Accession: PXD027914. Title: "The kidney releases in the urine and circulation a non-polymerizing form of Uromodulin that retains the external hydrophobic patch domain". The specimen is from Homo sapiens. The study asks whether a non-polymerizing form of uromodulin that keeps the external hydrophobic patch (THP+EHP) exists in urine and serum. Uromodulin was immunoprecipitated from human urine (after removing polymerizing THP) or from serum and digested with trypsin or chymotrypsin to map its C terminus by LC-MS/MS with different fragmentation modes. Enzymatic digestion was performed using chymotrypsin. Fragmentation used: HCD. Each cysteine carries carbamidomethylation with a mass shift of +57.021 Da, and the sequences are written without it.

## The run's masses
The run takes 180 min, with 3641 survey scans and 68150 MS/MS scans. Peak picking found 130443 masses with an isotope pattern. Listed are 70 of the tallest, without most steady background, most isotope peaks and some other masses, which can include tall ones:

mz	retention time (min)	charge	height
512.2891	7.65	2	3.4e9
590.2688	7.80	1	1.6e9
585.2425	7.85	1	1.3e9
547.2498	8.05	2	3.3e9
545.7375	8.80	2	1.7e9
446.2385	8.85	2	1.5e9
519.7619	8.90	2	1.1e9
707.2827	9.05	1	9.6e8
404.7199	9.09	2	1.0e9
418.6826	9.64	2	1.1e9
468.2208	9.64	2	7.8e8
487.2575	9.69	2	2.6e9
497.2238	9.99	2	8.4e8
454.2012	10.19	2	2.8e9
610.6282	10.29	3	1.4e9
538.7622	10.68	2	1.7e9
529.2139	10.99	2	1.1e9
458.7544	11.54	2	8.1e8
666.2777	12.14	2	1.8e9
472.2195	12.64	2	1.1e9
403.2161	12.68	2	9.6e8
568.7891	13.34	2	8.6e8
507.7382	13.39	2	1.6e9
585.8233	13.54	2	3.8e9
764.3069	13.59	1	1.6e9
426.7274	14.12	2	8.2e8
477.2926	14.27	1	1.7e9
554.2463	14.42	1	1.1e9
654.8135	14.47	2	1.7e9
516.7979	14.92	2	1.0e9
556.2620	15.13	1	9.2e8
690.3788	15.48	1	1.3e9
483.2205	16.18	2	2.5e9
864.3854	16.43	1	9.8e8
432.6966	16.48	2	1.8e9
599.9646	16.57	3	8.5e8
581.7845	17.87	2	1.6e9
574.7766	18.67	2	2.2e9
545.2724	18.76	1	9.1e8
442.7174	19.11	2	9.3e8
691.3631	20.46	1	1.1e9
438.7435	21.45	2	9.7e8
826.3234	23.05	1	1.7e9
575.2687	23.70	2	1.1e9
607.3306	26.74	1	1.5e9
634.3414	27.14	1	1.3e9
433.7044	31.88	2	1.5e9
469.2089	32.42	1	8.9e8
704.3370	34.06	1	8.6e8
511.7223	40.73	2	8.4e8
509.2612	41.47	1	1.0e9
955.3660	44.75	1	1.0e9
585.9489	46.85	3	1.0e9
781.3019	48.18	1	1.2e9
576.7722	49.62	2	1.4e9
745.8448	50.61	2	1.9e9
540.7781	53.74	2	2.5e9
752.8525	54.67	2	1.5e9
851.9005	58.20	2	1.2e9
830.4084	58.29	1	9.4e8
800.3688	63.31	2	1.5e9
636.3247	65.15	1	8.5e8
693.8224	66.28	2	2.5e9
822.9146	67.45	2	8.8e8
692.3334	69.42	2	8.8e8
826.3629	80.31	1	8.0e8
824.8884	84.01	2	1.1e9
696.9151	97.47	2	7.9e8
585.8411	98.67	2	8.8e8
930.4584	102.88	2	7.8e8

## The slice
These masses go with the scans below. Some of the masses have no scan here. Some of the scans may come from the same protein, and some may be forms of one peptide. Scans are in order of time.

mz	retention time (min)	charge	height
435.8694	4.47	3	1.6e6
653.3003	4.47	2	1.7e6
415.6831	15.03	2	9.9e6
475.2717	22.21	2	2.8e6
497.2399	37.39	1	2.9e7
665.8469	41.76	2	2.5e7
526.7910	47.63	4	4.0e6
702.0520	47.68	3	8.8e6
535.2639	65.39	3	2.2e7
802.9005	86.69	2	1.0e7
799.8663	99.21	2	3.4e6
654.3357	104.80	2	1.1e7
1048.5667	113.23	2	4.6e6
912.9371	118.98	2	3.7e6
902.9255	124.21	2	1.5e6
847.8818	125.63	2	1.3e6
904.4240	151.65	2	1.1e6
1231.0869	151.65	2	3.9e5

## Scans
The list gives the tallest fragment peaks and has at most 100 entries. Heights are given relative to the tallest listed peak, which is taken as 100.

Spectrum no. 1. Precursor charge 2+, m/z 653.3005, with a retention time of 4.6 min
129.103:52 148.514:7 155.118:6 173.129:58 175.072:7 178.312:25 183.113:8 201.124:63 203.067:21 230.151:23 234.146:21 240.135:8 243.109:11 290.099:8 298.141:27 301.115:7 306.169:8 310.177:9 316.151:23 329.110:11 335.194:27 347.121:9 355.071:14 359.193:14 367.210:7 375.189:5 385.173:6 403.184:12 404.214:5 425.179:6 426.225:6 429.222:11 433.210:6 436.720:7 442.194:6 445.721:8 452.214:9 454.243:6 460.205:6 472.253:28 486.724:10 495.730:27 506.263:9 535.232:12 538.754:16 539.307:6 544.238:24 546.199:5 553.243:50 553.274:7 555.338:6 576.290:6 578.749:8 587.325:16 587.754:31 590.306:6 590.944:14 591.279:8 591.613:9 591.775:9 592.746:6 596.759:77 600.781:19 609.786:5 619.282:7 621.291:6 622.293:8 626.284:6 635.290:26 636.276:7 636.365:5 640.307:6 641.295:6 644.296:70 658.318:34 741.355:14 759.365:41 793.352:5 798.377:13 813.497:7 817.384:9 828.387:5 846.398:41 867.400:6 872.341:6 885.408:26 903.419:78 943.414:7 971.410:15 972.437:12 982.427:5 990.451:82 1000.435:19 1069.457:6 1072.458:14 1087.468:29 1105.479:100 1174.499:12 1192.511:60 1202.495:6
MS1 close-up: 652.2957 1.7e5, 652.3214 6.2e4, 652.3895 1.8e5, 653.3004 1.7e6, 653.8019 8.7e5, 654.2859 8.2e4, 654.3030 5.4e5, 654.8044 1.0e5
Ranked matches:
* LSDSGSTGEHTKS, 99%
Peak annotations: 234.146 = y2 +KS, 335.194 = y3 +T, 472.253 = y4 +H, 658.318 = y6 +GE, 759.365 = y7 +T, 846.398 = y8 +S, 903.419 = y9 +G, 452.214 = y9++, 990.451 = y10 +S, 495.730 = y10++, 1105.479 = y11 +D, 553.243 = y11++, 1192.511 = y12 +S, 596.759 = y12++, 201.124 = b2 +LS, 316.151 = b3 +D, 403.184 = b4 +S, 460.205 = b5 +G, 971.410 = b10, 1072.458 = b11 +T, 600.781 = b12++ +K, 454.243 = y4-H2O, 640.307 = y6-H2O, 641.295 = y6-NH3, 741.355 = y7-H2O, 828.387 = y8-H2O, 885.408 = y9-H2O, 972.437 = y10-H2O, 486.724 = y10-H2O++, 1087.468 = y11-H2O, 544.238 = y11-H2O++, 1174.499 = y12-H2O, 587.754 = y12-H2O++, 183.113 = b2-H2O, 298.141 = b3-H2O, 385.173 = b4-H2O, 442.194 = b5-H2O, 591.775 = b12-H2O++, 173.129 = a2, 375.189 = a4, 943.414 = a10, 644.296 = parent-H2O++, 175.072 = SD-CO internal, 203.067 = SD internal, 230.151 = TK internal, 290.099 = SDS internal, 347.121 = SDSG internal, 367.210 = HTK internal, 425.179 = TGEH internal

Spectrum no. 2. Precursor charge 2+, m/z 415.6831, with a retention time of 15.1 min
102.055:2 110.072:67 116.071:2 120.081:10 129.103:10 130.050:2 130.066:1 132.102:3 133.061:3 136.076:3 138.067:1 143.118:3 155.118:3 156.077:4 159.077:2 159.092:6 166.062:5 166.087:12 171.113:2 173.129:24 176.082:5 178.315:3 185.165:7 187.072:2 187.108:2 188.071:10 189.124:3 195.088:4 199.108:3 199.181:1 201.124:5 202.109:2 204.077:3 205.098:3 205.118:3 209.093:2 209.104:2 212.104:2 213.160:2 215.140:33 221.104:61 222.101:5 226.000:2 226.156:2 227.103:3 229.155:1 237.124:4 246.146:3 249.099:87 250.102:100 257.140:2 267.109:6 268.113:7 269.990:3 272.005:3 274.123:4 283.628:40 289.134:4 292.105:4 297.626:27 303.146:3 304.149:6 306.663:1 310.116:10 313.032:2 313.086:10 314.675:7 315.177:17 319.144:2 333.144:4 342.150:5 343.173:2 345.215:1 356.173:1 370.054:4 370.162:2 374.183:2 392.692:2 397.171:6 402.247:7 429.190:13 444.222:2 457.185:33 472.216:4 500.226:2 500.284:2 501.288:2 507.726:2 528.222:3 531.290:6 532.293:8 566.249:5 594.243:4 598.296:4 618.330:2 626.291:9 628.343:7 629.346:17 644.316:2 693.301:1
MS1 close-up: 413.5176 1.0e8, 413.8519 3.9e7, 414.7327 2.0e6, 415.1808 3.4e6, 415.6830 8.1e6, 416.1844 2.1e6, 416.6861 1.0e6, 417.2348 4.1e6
Ranked matches:
* HGDFHAF, 99%
Peak annotations: 166.087 = y1 +F, 237.124 = y2 +A, 374.183 = y3 +H, 693.301 = y6 +GDF, 195.088 = b2 +HG, 310.116 = b3 +D, 457.185 = b4 +F, 594.243 = b5 +H, 297.626 = b5++, 333.144 = b6++ +A, 356.173 = y3-H2O, 292.105 = b3-H2O, 429.190 = a4, 566.249 = a5, 110.072 = imm H, 120.081 = imm F

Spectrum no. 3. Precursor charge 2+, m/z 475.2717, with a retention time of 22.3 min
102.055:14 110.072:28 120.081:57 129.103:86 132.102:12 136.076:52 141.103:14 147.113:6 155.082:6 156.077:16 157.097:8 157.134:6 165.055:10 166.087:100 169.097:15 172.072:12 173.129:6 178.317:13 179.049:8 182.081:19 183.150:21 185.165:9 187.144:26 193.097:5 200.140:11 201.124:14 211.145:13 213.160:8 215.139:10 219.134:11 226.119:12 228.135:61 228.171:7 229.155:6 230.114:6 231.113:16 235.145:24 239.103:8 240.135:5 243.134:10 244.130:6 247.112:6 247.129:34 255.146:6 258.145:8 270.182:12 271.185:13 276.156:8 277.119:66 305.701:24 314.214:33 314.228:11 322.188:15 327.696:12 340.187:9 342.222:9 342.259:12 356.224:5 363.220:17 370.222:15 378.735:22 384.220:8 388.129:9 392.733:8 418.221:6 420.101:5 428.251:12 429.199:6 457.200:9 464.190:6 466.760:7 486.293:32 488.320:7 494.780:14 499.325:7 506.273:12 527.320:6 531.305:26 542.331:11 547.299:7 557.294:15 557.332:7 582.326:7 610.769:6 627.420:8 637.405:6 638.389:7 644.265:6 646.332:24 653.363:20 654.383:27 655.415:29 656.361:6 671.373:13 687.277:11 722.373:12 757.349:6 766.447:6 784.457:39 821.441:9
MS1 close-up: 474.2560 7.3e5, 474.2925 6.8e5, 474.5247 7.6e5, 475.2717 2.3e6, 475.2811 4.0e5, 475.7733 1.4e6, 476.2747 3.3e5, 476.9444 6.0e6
Ranked matches:
* KVKDALEF, 85%
* KTLQALEF, 15%
Different peptides fit this precursor.
Peak annotations for the first candidate: 166.087 = y1 +F, 722.373 = y6, 821.441 = y7 +V, 228.171 = b2 +KV, 542.331 = b5 +KDA, 655.415 = b6 +L, 784.457 = b7 +E, 392.733 = b7++, 277.119 = y2-H2O, 211.145 = b2-NH3, 637.405 = b6-H2O, 638.389 = b6-NH3, 766.447 = b7-H2O, 384.220 = b7-NH3++, 627.420 = a6, 466.760 = parent-NH3++, 428.251 = KDAL internal, 429.199 = DALE internal, 102.055 = imm E, 120.081 = imm F

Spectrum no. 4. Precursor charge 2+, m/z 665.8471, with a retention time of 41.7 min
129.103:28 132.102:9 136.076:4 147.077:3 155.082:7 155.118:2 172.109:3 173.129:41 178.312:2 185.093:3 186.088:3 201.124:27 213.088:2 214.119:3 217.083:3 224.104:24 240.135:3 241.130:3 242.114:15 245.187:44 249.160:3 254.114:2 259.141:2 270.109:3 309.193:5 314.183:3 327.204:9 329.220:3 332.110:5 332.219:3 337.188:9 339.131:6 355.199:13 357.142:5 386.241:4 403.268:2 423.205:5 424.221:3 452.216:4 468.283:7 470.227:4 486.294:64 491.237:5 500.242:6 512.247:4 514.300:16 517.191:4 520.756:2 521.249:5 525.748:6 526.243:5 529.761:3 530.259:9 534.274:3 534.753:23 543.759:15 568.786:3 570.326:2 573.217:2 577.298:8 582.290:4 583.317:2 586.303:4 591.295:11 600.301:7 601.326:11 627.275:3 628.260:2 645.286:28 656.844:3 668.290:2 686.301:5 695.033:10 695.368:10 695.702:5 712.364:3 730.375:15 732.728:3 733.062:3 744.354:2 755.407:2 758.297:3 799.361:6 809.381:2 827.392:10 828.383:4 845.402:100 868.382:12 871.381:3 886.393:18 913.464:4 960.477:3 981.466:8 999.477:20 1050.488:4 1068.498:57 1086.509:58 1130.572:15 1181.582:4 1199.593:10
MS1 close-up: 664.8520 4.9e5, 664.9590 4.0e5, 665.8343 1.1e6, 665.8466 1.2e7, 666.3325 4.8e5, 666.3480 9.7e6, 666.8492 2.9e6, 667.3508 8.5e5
Ranked matches:
* TVKGQSEDPGSLL, 95%
Peak annotations: 132.102 = y1 +L, 245.187 = y2 +L, 332.219 = y3 +S, 486.294 = y5 +PG, 1130.572 = y11, 201.124 = b2 +TV, 329.220 = b3 +K, 386.241 = b4 +G, 514.300 = b5 +Q, 730.375 = b7 +SE, 845.402 = b8 +D, 423.205 = b8++, 999.477 = b10 +PG, 500.242 = b10++, 1086.509 = b11 +S, 543.759 = b11++, 1199.593 = b12 +L, 600.301 = b12++, 468.283 = y5-H2O, 583.317 = b6-H2O, 712.364 = b7-H2O, 827.392 = b8-H2O, 828.383 = b8-NH3, 981.466 = b10-H2O, 491.237 = b10-H2O++, 1068.498 = b11-H2O, 534.753 = b11-H2O++, 1181.582 = b12-H2O, 591.295 = b12-H2O++, 173.129 = a2, 656.844 = parent-H2O++, 155.082 = PG internal, 185.093 = DP-CO internal, 186.088 = GQ internal, 213.088 = DP internal, 217.083 = SE internal, 224.104 = PGS-H2O internal, 242.114 = PGS internal, 270.109 = DPG internal, 314.183 = KGQ internal, 332.110 = SED internal, 355.199 = PGSL internal, 357.142 = DPGS internal

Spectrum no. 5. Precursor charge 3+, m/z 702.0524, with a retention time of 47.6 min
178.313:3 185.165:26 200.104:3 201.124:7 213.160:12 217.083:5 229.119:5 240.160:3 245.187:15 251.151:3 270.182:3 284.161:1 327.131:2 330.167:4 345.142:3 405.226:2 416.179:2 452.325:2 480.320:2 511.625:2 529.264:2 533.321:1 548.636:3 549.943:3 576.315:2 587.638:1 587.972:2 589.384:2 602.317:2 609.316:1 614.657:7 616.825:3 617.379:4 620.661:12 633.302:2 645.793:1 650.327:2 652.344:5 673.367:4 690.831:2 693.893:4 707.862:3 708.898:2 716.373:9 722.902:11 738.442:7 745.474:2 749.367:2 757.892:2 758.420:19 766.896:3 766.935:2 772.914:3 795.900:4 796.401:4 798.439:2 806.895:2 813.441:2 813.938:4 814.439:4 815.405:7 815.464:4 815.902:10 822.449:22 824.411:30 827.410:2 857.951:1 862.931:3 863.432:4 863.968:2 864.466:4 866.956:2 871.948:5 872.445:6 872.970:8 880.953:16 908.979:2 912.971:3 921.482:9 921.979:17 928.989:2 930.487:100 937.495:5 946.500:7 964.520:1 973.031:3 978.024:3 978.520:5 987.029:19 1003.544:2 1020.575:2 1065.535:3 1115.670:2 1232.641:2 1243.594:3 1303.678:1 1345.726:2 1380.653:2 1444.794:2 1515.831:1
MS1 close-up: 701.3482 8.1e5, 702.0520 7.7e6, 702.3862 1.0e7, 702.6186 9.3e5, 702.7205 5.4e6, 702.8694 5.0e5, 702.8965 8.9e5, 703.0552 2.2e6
Ranked matches:
* VLGPIHKNQKDDVAQTDLL, 99%
Peak annotations: 245.187 = y2 +LL, 946.500 = y17++, 213.160 = b2 +VL, 270.182 = b3 +G, 480.320 = b5 +PI, 617.379 = b6 +H, 745.474 = b7 +K, 1115.670 = b10 +NQK, 1345.726 = b12 +DD, 673.367 = b12++, 1444.794 = b13 +V, 722.902 = b13++, 1515.831 = b14 +A, 758.420 = b14++, 822.449 = b15++ +Q, 872.970 = b16++ +T, 930.487 = b17++ +D, 987.029 = b18++ +L, 908.979 = y16-H2O++, 937.495 = y17-H2O++, 813.441 = b15-H2O++, 813.938 = b15-NH3++, 863.968 = b16-H2O++, 864.466 = b16-NH3++, 921.482 = b17-H2O++, 921.979 = b17-NH3++, 978.024 = b18-H2O++, 978.520 = b18-NH3++, 185.165 = a2, 452.325 = a5, 589.384 = a6, 200.104 = AQ internal, 201.124 = DL-CO internal, 217.083 = TD internal, 229.119 = DL internal, 251.151 = IH internal, 327.131 = QTD-H2O internal, 330.167 = TDL internal, 345.142 = QTD internal, 405.226 = GPIH internal, 416.179 = AQTD internal, 814.439 = b15-NH3++ M+1

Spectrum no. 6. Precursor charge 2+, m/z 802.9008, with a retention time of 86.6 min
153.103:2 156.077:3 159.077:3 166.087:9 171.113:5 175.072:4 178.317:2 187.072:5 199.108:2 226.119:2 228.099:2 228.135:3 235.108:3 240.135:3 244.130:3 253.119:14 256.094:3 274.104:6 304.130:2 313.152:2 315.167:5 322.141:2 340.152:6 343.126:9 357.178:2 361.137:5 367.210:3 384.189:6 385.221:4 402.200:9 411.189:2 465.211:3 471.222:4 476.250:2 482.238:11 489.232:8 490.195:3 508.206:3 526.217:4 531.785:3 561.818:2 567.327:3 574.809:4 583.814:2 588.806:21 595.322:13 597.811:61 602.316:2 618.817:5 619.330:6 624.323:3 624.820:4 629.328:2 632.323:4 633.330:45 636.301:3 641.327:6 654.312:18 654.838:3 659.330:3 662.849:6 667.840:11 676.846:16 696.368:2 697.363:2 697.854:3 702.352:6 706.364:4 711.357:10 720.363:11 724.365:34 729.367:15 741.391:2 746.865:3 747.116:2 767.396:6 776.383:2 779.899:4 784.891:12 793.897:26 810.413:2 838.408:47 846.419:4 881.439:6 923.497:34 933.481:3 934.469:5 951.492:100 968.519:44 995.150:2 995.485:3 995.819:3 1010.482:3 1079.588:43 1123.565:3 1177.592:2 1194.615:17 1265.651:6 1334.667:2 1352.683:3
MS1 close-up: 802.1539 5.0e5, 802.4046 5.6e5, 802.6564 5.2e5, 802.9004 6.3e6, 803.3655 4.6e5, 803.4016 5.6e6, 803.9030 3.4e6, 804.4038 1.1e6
Ranked matches:
* (pyro)-QVRDIENLKDASSF, 99%
Peak annotations: 166.087 = y1 +F, 253.119 = y2 +S, 340.152 = y3 +S, 411.189 = y4 +A, 526.217 = y5 +D, 654.312 = y6 +K, 767.396 = y7 +L, 881.439 = y8 +N, 1010.482 = y9 +E, 1123.565 = y10 +I, 697.854 = y12++ +RD, 367.210 = b3 +(pyro)-QVR, 482.238 = b4 +D, 595.322 = b5 +I, 724.365 = b6 +E, 838.408 = b7 +N, 951.492 = b8 +L, 476.250 = b8++, 1079.588 = b9 +K, 1194.615 = b10 +D, 597.811 = b10++, 1265.651 = b11 +A, 633.330 = b11++, 1352.683 = b12 +S, 676.846 = b12++, 720.363 = b13++ +S, 235.108 = y2-H2O, 322.141 = y3-H2O, 508.206 = y5-H2O, 636.301 = y6-H2O, 465.211 = b4-NH3, 933.481 = b8-H2O, 934.469 = b8-NH3, 531.785 = b9-NH3++, 1177.592 = b10-NH3, 588.806 = b10-H2O++, 624.323 = b11-H2O++, 624.820 = b11-NH3++, 1334.667 = b12-H2O, 667.840 = b12-H2O++, 711.357 = b13-H2O++, 567.327 = a5, 696.368 = a6, 810.413 = a7, 923.497 = a8, 793.897 = parent-H2O++, 159.077 = AS internal, 175.072 = SS internal, 187.072 = DA internal, 228.135 = NL internal, 244.130 = KD internal, 256.094 = DAS-H2O internal, 274.104 = DAS internal, 315.167 = KDA internal, 357.178 = IEN internal, 361.137 = DASS internal, 385.221 = RDI internal, 402.200 = KDAS internal

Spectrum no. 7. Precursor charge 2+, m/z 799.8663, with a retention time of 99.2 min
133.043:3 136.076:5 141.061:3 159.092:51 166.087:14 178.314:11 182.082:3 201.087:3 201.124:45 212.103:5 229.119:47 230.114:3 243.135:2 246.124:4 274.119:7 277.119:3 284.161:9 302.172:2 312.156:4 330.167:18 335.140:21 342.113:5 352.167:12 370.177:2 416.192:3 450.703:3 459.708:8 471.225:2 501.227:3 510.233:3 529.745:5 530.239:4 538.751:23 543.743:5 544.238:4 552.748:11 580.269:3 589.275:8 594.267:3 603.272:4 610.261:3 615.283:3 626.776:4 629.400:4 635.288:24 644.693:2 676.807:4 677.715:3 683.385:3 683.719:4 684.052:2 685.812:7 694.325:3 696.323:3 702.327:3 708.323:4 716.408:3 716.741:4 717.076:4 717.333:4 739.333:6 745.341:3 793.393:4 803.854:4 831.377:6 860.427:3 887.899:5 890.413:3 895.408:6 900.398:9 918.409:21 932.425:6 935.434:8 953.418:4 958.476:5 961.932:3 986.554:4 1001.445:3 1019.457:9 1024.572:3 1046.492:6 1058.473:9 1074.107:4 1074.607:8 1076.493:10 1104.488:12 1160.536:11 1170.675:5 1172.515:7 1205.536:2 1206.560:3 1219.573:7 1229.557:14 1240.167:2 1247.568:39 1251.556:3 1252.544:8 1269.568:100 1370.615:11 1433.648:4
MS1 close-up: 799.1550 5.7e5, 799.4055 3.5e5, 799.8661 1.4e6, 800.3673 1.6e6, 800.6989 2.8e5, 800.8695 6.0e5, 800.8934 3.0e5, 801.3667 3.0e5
Ranked matches:
* DLTPNYRGENSWF, 99%
Peak annotations: 166.087 = y1 +F, 352.167 = y2 +W, 895.408 = y7, 1058.473 = y8 +Y, 529.745 = y8++, 1172.515 = y9 +N, 1269.568 = y10 +P, 635.288 = y10++, 1370.615 = y11 +T, 685.812 = y11++, 229.119 = b2 +DL, 330.167 = b3 +T, 860.427 = b7, 1046.492 = b9 +GE, 1160.536 = b10 +N, 1247.568 = b11 +S, 1433.648 = b12 +W, 717.333 = b12++, 1251.556 = y10-H2O, 1252.544 = y10-NH3, 626.776 = y10-NH3++, 676.807 = y11-H2O++, 312.156 = b3-H2O, 1229.557 = b11-H2O, 615.283 = b11-H2O++, 708.323 = b12-H2O++, 201.124 = a2, 302.172 = a3, 1219.573 = a11, 212.103 = PN internal, 246.124 = SW-CO internal, 274.119 = SW internal, 136.076 = imm Y, 159.092 = imm W

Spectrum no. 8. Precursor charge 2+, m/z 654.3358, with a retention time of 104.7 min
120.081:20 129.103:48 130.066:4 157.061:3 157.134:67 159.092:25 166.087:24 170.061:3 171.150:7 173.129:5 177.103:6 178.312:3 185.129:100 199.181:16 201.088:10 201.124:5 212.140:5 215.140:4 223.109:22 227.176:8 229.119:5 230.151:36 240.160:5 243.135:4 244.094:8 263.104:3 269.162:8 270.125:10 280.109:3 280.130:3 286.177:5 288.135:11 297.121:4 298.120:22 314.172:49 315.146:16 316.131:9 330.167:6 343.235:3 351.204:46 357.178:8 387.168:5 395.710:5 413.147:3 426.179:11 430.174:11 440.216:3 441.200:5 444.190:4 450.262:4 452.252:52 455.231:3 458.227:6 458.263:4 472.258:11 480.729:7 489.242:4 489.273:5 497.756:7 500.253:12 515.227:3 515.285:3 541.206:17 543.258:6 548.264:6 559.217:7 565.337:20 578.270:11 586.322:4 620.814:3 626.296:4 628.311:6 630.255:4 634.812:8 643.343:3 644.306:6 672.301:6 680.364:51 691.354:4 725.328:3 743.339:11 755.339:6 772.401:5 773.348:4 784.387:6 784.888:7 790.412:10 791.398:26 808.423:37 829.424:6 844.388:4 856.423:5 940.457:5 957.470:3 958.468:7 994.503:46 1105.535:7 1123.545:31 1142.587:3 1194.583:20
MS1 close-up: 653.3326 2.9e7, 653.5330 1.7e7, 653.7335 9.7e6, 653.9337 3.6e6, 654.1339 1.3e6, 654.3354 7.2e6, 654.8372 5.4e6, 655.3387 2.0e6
Ranked matches:
* LAEWQN(deam)ITKGF, 99%
Peak annotations: 166.087 = y1 +F, 223.109 = y2 +G, 351.204 = y3 +K, 452.252 = y4 +T, 565.337 = y5 +I, 680.364 = y6 +N(deam), 808.423 = y7 +Q, 994.503 = y8 +W, 497.756 = y8++, 1123.545 = y9 +E, 1194.583 = y10 +A, 185.129 = b2 +LA, 314.172 = b3 +E, 500.253 = b4 +W, 628.311 = b5 +Q, 743.339 = b6 +N(deam), 856.423 = b7 +I, 957.470 = b8 +T, 1142.587 = b10 +KG, 790.412 = y7-H2O, 791.398 = y7-NH3, 395.710 = y7-H2O++, 489.242 = y8-NH3++, 1105.535 = y9-H2O, 725.328 = b6-H2O, 157.134 = a2, 286.177 = a3, 472.258 = a4, 201.088 = AE internal, 201.124 = N(deam)I-CO internal, 212.140 = TK-H2O internal, 215.140 = IT internal, 229.119 = N(deam)I internal, 230.151 = TK internal, 244.094 = QN(deam) internal, 288.135 = EW-CO internal, 298.120 = EW-H2O internal, 315.146 = WQ internal, 316.131 = EW internal, 330.167 = N(deam)IT internal, 343.235 = ITK internal, 357.178 = QN(deam)I internal, 387.168 = AEW internal, 426.179 = EWQ-H2O internal, 430.174 = WQN(deam) internal, 444.190 = EWQ internal, 458.227 = QN(deam)IT internal, 458.263 = N(deam)ITK internal, 515.227 = AEWQ internal, 543.258 = WQN(deam)I internal, 559.217 = EWQN(deam) internal, 120.081 = imm F, 159.092 = imm W

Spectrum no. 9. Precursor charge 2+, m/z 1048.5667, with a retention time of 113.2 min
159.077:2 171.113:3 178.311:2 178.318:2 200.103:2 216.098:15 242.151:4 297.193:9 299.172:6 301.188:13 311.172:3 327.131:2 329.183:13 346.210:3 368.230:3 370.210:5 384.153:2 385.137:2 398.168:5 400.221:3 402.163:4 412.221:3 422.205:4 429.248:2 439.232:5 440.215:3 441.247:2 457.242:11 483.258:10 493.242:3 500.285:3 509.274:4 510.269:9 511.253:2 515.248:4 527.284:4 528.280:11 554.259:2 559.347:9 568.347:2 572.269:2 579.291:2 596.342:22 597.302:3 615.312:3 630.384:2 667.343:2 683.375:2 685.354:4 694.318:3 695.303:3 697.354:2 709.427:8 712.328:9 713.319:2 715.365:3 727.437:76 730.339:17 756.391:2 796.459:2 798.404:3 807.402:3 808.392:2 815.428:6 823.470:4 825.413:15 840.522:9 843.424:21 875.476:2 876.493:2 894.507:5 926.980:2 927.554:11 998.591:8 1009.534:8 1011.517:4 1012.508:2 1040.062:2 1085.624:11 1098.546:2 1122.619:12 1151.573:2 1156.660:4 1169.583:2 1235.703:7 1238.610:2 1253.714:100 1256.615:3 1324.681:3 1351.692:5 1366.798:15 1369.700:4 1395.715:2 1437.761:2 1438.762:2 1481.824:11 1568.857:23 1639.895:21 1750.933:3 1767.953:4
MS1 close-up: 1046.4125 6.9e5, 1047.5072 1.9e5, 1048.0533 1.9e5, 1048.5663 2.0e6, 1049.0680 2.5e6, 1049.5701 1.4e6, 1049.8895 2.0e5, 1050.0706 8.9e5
Ranked matches:
* SAGLQASDLPASASLPAKADLL, 99%
Peak annotations: 559.347 = y5, 630.384 = y6 +A, 727.437 = y7 +P, 840.522 = y8 +L, 927.554 = y9 +S, 998.591 = y10 +A, 1085.624 = y11 +S, 1156.660 = y12 +A, 1253.714 = y13 +P, 1366.798 = y14 +L, 1481.824 = y15 +D, 1568.857 = y16 +S, 1639.895 = y17 +A, 1767.953 = y18 +Q, 159.077 = b2 +SA, 216.098 = b3 +G, 329.183 = b4 +L, 457.242 = b5 +Q, 528.280 = b6 +A, 615.312 = b7 +S, 730.339 = b8 +D, 843.424 = b9 +L, 1011.517 = b11 +PA, 1098.546 = b12 +S, 1169.583 = b13 +A, 1256.615 = b14 +S, 1369.700 = b15 +L, 709.427 = y7-H2O, 1235.703 = y13-H2O, 1750.933 = y18-NH3, 875.476 = y18-H2O++, 311.172 = b4-H2O, 439.232 = b5-H2O, 440.215 = b5-NH3, 510.269 = b6-H2O, 511.253 = b6-NH3, 597.302 = b7-H2O, 712.328 = b8-H2O, 713.319 = b8-NH3, 825.413 = b9-H2O, 1151.573 = b13-H2O, 1238.610 = b14-H2O, 1351.692 = b15-H2O, 301.188 = a4, 429.248 = a5, 500.285 = a6, 815.428 = a9, 1040.062 = parent-NH3++, 171.113 = GL internal, 200.103 = QA internal, 242.151 = LQ internal, 297.193 = PAK internal, 299.172 = GLQ internal, 368.230 = PAKA internal, 370.210 = AGLQ internal, 400.221 = LQAS internal, 402.163 = QASD internal, 483.258 = PAKAD internal, 527.284 = PASASL internal, 596.342 = PAKADL internal

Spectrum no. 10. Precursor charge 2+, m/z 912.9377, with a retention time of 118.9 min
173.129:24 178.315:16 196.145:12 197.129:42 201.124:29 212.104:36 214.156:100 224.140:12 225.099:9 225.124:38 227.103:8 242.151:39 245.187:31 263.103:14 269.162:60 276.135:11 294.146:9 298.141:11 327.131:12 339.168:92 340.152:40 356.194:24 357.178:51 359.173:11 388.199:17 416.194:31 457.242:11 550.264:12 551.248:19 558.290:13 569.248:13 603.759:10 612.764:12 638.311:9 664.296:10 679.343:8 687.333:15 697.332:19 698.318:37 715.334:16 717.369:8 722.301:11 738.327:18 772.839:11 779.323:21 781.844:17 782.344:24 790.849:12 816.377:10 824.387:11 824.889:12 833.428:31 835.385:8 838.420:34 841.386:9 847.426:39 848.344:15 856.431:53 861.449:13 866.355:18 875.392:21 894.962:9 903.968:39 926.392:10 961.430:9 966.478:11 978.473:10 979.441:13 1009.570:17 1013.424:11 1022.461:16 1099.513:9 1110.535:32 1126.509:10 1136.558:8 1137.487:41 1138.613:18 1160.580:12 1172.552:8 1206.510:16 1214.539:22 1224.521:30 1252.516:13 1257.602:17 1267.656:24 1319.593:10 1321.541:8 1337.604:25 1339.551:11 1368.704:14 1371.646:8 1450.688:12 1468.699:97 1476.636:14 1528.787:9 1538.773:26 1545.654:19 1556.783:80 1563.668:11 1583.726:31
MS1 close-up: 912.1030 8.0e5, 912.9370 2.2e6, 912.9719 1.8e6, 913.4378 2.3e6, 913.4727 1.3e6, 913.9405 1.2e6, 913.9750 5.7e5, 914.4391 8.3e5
Ranked matches:
* QIDPNFGSKEDFDSLL, 90%
Peak annotations: 245.187 = y2 +LL, 966.478 = y8, 1110.535 = y10 +GS, 1257.602 = y11 +F, 1371.646 = y12 +N, 1468.699 = y13 +P, 1583.726 = y14 +D, 242.151 = b2 +QI, 357.178 = b3 +D, 790.849 = b14++, 1450.688 = y13-H2O, 224.140 = b2-H2O, 225.124 = b2-NH3, 339.168 = b3-H2O, 340.152 = b3-NH3, 550.264 = b5-H2O, 551.248 = b5-NH3, 697.332 = b6-H2O, 698.318 = b6-NH3, 841.386 = b8-H2O, 1099.513 = b10-NH3, 1214.539 = b11-NH3, 1476.636 = b13-NH3, 738.327 = b13-H2O++, 1563.668 = b14-NH3, 781.844 = b14-H2O++, 214.156 = a2, 327.131 = DPN internal, 359.173 = PNF internal, 416.194 = PNFG internal, 782.344 = b14-H2O++ M+1

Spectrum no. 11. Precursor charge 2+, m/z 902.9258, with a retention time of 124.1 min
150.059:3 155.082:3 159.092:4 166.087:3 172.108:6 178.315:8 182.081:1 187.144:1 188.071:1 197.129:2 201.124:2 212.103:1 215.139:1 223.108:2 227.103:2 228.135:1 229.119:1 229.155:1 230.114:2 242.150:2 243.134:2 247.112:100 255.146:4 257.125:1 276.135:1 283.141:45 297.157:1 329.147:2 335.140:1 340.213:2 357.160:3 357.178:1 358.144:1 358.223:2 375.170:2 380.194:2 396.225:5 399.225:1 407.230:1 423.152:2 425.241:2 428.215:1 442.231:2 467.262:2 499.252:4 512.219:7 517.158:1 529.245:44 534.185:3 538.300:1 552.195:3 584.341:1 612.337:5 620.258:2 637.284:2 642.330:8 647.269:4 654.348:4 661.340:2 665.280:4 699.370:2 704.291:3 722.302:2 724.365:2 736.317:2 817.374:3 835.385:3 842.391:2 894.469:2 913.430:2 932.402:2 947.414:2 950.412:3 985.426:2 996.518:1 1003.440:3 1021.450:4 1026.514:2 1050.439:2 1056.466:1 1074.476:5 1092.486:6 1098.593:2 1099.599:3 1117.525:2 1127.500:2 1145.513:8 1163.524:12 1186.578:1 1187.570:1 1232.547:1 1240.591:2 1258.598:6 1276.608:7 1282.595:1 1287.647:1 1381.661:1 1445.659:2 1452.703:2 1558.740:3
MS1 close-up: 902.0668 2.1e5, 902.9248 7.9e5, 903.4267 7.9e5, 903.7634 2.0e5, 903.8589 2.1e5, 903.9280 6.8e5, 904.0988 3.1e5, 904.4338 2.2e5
Ranked matches:
* SYGDEIGLDAAALPGQPM, 99%
Peak annotations: 150.059 = y1 +M, 247.112 = y2 +P, 375.170 = y3 +Q, 529.245 = y5 +PG, 642.330 = y6 +L, 423.152 = b4, 552.195 = b5 +E, 665.280 = b6 +I, 722.302 = b7 +G, 835.385 = b8 +L, 950.412 = b9 +D, 1021.450 = b10 +A, 1092.486 = b11 +A, 1163.524 = b12 +A, 1276.608 = b13 +L, 1558.740 = b16 +PGQ, 357.160 = y3-H2O, 358.144 = y3-NH3, 512.219 = y5-NH3, 534.185 = b5-H2O, 647.269 = b6-H2O, 704.291 = b7-H2O, 817.374 = b8-H2O, 932.402 = b9-H2O, 1003.440 = b10-H2O, 1074.476 = b11-H2O, 1145.513 = b12-H2O, 1258.598 = b13-H2O, 223.108 = a2, 637.284 = a6, 155.082 = PG internal, 201.124 = LD-CO internal, 215.139 = EI-CO internal, 229.119 = LD internal, 243.134 = EI internal, 283.141 = PGQ internal, 329.147 = DAAA internal, 357.178 = GLDA internal, 380.194 = PGQP internal, 396.225 = LPGQ internal, 399.225 = IGLD internal

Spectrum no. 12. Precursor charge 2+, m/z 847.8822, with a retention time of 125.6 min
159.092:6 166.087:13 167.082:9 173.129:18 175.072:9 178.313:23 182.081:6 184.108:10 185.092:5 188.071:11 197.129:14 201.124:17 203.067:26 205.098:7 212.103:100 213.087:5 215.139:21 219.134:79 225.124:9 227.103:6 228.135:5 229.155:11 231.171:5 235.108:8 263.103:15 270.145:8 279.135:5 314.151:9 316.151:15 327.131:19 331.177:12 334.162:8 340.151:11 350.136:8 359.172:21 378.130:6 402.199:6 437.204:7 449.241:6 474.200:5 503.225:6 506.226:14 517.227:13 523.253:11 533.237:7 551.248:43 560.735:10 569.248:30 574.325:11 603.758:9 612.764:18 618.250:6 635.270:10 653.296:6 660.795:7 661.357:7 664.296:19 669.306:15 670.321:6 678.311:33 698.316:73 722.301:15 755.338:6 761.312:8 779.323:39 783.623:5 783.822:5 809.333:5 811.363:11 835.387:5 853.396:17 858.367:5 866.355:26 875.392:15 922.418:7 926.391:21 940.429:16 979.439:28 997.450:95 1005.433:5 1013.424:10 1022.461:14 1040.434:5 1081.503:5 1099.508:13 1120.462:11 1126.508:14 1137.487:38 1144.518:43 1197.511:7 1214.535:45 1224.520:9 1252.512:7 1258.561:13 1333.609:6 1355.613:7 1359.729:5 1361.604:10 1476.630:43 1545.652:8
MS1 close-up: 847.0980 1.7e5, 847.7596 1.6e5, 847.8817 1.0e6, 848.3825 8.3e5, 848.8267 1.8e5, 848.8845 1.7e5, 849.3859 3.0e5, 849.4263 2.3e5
Ranked matches:
* (pyro)-QIDPNFGSKEDFDSL, 99%
Peak annotations: 219.134 = y2 +SL, 334.162 = y3 +D, 853.396 = y7, 940.429 = y8 +S, 997.450 = y9 +G, 1144.518 = y10 +F, 1258.561 = y11 +N, 1355.613 = y12 +P, 678.311 = y12++, 225.124 = b2 +(pyro)-QI, 340.151 = b3 +D, 437.204 = b4 +P, 551.248 = b5 +N, 698.316 = b6 +F, 755.338 = b7 +G, 1099.508 = b10 +SKE, 1214.535 = b11 +D, 1361.604 = b12 +F, 1476.630 = b13 +D, 201.124 = y2-H2O, 316.151 = y3-H2O, 835.387 = y7-H2O, 922.418 = y8-H2O, 979.439 = y9-H2O, 1126.508 = y10-H2O, 669.306 = y12-H2O++, 533.237 = b5-H2O, 1081.503 = b10-H2O, 1197.511 = b11-NH3, 1545.652 = b14-H2O, 197.129 = a2, 523.253 = a5, 670.321 = a6, 1333.609 = a12, 175.072 = DS-CO internal, 184.108 = PN-CO internal, 185.092 = DP-CO internal, 203.067 = DS internal, 205.098 = FG internal, 212.103 = PN internal, 213.087 = DP internal, 235.108 = DF-CO internal, 263.103 = DF internal, 327.131 = DPN internal, 350.136 = FDS internal, 359.172 = PNF internal, 378.130 = DFD internal, 402.199 = GSKE internal, 474.200 = DPNF internal, 503.225 = PNFGS internal

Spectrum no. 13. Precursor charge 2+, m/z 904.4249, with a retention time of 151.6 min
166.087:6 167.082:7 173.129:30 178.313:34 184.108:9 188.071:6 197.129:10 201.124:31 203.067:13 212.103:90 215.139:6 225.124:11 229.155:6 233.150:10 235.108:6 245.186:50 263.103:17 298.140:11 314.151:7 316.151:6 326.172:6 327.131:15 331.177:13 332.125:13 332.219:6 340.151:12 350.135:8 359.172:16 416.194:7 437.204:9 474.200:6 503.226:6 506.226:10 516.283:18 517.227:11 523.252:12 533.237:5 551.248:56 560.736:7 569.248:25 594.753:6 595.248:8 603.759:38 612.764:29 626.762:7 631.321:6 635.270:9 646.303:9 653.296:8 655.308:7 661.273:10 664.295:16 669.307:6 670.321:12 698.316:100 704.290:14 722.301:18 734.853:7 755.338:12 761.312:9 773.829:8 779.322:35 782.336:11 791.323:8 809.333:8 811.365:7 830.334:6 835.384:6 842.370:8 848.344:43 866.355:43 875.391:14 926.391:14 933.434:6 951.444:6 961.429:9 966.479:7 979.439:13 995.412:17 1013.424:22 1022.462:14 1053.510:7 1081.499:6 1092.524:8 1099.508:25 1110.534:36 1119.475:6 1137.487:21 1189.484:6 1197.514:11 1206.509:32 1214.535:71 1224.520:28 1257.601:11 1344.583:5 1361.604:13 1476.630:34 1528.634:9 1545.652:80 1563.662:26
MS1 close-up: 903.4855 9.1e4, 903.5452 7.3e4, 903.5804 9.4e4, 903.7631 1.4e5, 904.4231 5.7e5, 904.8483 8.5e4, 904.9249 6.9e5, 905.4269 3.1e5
Compared with scan 10, this peptide measures about 17.03 Da lighter. Recurring here: that scan's y2, y8, y10 and y11. Shifted by that mass, divided by the ion's charge: that scan's b2 to 225.124, b3 to 340.151, b14++ to 782.336.
Ranked matches:
* (pyro)-QIDPNFGSKEDFDSLL, 99%
Peak annotations: 245.186 = y2 +LL, 332.219 = y3 +S, 966.479 = y8, 1053.510 = y9 +S, 1110.534 = y10 +G, 1257.601 = y11 +F, 734.853 = y13++ +PN, 225.124 = b2 +(pyro)-QI, 340.151 = b3 +D, 437.204 = b4 +P, 551.248 = b5 +N, 698.316 = b6 +F, 755.338 = b7 +G, 842.370 = b8 +S, 1099.508 = b10 +KE, 1214.535 = b11 +D, 1361.604 = b12 +F, 1476.630 = b13 +D, 1563.662 = b14 +S, 782.336 = b14++, 1092.524 = y10-H2O, 533.237 = b5-H2O, 1081.499 = b10-H2O, 1197.514 = b11-NH3, 1344.583 = b12-NH3, 1545.652 = b14-H2O, 773.829 = b14-NH3++, 197.129 = a2, 523.252 = a5, 670.321 = a6, 298.140 = DSL-H2O internal, 316.151 = DSL internal, 326.172 = IDP internal, 327.131 = DPN internal, 332.125 = FDS-H2O internal, 350.135 = FDS internal, 359.172 = PNF internal, 416.194 = PNFG internal, 474.200 = DPNF internal, 503.226 = PNFGS internal, 631.321 = PNFGSK internal

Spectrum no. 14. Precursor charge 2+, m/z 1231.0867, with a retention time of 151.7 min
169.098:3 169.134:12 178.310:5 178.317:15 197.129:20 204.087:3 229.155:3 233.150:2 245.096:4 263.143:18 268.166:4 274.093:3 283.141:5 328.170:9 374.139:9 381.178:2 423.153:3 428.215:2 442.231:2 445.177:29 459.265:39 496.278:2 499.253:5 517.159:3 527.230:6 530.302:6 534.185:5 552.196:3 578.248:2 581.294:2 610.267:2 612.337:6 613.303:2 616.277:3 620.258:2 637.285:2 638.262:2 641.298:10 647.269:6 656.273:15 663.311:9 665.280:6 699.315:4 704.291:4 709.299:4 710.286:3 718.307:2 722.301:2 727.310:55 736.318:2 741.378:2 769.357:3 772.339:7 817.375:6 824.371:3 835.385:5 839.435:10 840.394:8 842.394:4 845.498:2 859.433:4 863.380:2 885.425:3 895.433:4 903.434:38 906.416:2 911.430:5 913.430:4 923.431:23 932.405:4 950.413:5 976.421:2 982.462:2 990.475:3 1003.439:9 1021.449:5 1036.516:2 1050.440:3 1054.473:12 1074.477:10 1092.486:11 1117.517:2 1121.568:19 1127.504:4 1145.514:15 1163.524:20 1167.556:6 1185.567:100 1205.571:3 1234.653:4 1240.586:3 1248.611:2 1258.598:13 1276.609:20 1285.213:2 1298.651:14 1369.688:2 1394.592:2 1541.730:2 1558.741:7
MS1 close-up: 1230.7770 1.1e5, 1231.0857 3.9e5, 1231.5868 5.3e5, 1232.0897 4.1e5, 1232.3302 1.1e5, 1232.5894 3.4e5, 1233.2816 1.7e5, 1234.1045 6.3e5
Relative to scan 11, this peptide measures about 656.32 Da heavier. The peaks in common include that scan's b7, b8, b9, b10, b11, b12, b13 and b16. Shifted by that mass: scan 11's y2 to 903.434 (y8 here), y5 to 1185.567 (y11 here), y6 to 1298.651 (y12 here).
Ranked matches:
* SYGDEIGLDAAALPGQPM(ox)EAPVML, 99%
Peak annotations: 263.143 = y2 +ML, 459.265 = y4 +PV, 530.302 = y5 +A, 903.434 = y8 +PM(ox)E, 1185.567 = y11 +PGQ, 1298.651 = y12 +L, 1369.688 = y13 +A, 423.153 = b4, 552.196 = b5 +E, 665.280 = b6 +I, 722.301 = b7 +G, 835.385 = b8 +L, 950.413 = b9 +D, 1021.449 = b10 +A, 1092.486 = b11 +A, 1163.524 = b12 +A, 1276.609 = b13 +L, 1558.741 = b16 +PGQ, 839.435 = y8-CH4SO, 885.425 = y8-H2O, 1121.568 = y11-CH4SO, 1167.556 = y11-H2O, 1234.653 = y12-CH4SO, 534.185 = b5-H2O, 647.269 = b6-H2O, 704.291 = b7-H2O, 817.375 = b8-H2O, 932.405 = b9-H2O, 1003.439 = b10-H2O, 1074.477 = b11-H2O, 1145.514 = b12-H2O, 1258.598 = b13-H2O, 637.285 = a6, 1248.611 = a13, 169.098 = AP internal, 169.134 = PV-CO internal, 197.129 = PV internal, 245.096 = PM(ox) internal, 268.166 = LPG internal, 283.141 = PGQ internal, 328.170 = PVM internal, 374.139 = PM(ox)E internal, 445.177 = PM(ox)EA internal, 527.230 = PGQPM(ox) internal, 641.298 = PM(ox)EAPV internal, 656.273 = PGQPM(ox)E internal

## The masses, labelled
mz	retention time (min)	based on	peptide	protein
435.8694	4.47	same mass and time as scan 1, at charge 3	LSDSGSTGEHTKS	SLC3A2
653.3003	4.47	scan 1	LSDSGSTGEHTKS	SLC3A2
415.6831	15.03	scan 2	HGDFHAF	SLC3A2 (or a close relative)
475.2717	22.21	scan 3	KVKDALEF	SLC3A2
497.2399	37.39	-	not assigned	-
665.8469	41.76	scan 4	TVKGQSEDPGSLL	SLC3A2
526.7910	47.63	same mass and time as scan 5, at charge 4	VLGPIHKNQKDDVAQTDLL	SLC3A2
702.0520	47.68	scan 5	VLGPIHKNQKDDVAQTDLL	SLC3A2
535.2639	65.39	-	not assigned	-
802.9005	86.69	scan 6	(pyro)-QVRDIENLKDASSF	SLC3A2
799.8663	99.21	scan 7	DLTPNYRGENSWF	SLC3A2
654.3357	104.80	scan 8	LAEWQN(deam)ITKGF	SLC3A2
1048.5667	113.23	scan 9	SAGLQASDLPASASLPAKADLL	SLC3A2
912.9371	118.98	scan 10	QIDPNFGSKEDFDSLL	SLC3A2
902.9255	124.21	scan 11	SYGDEIGLDAAALPGQPM	SLC3A2
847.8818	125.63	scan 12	(pyro)-QIDPNFGSKEDFDSL	SLC3A2
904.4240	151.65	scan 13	(pyro)-QIDPNFGSKEDFDSLL	SLC3A2
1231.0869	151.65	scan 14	SYGDEIGLDAAALPGQPM(ox)EAPVML	SLC3A2

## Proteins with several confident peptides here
- Scans 1, 2, 3, 4, 5, 6, 7, 8, 9, 10, 11, 12, 13 and 14: 13 peptides of Amino acid transporter heavy chain SLC3A2 (SLC3A2, P08195). These scans cover residues 260-294, 307-319, 329-336, 346-370, 405-417, 467-490, 508-520, 538-544 and 575-596 of its 630 residues. 1 of the peptides could also come from a close relative.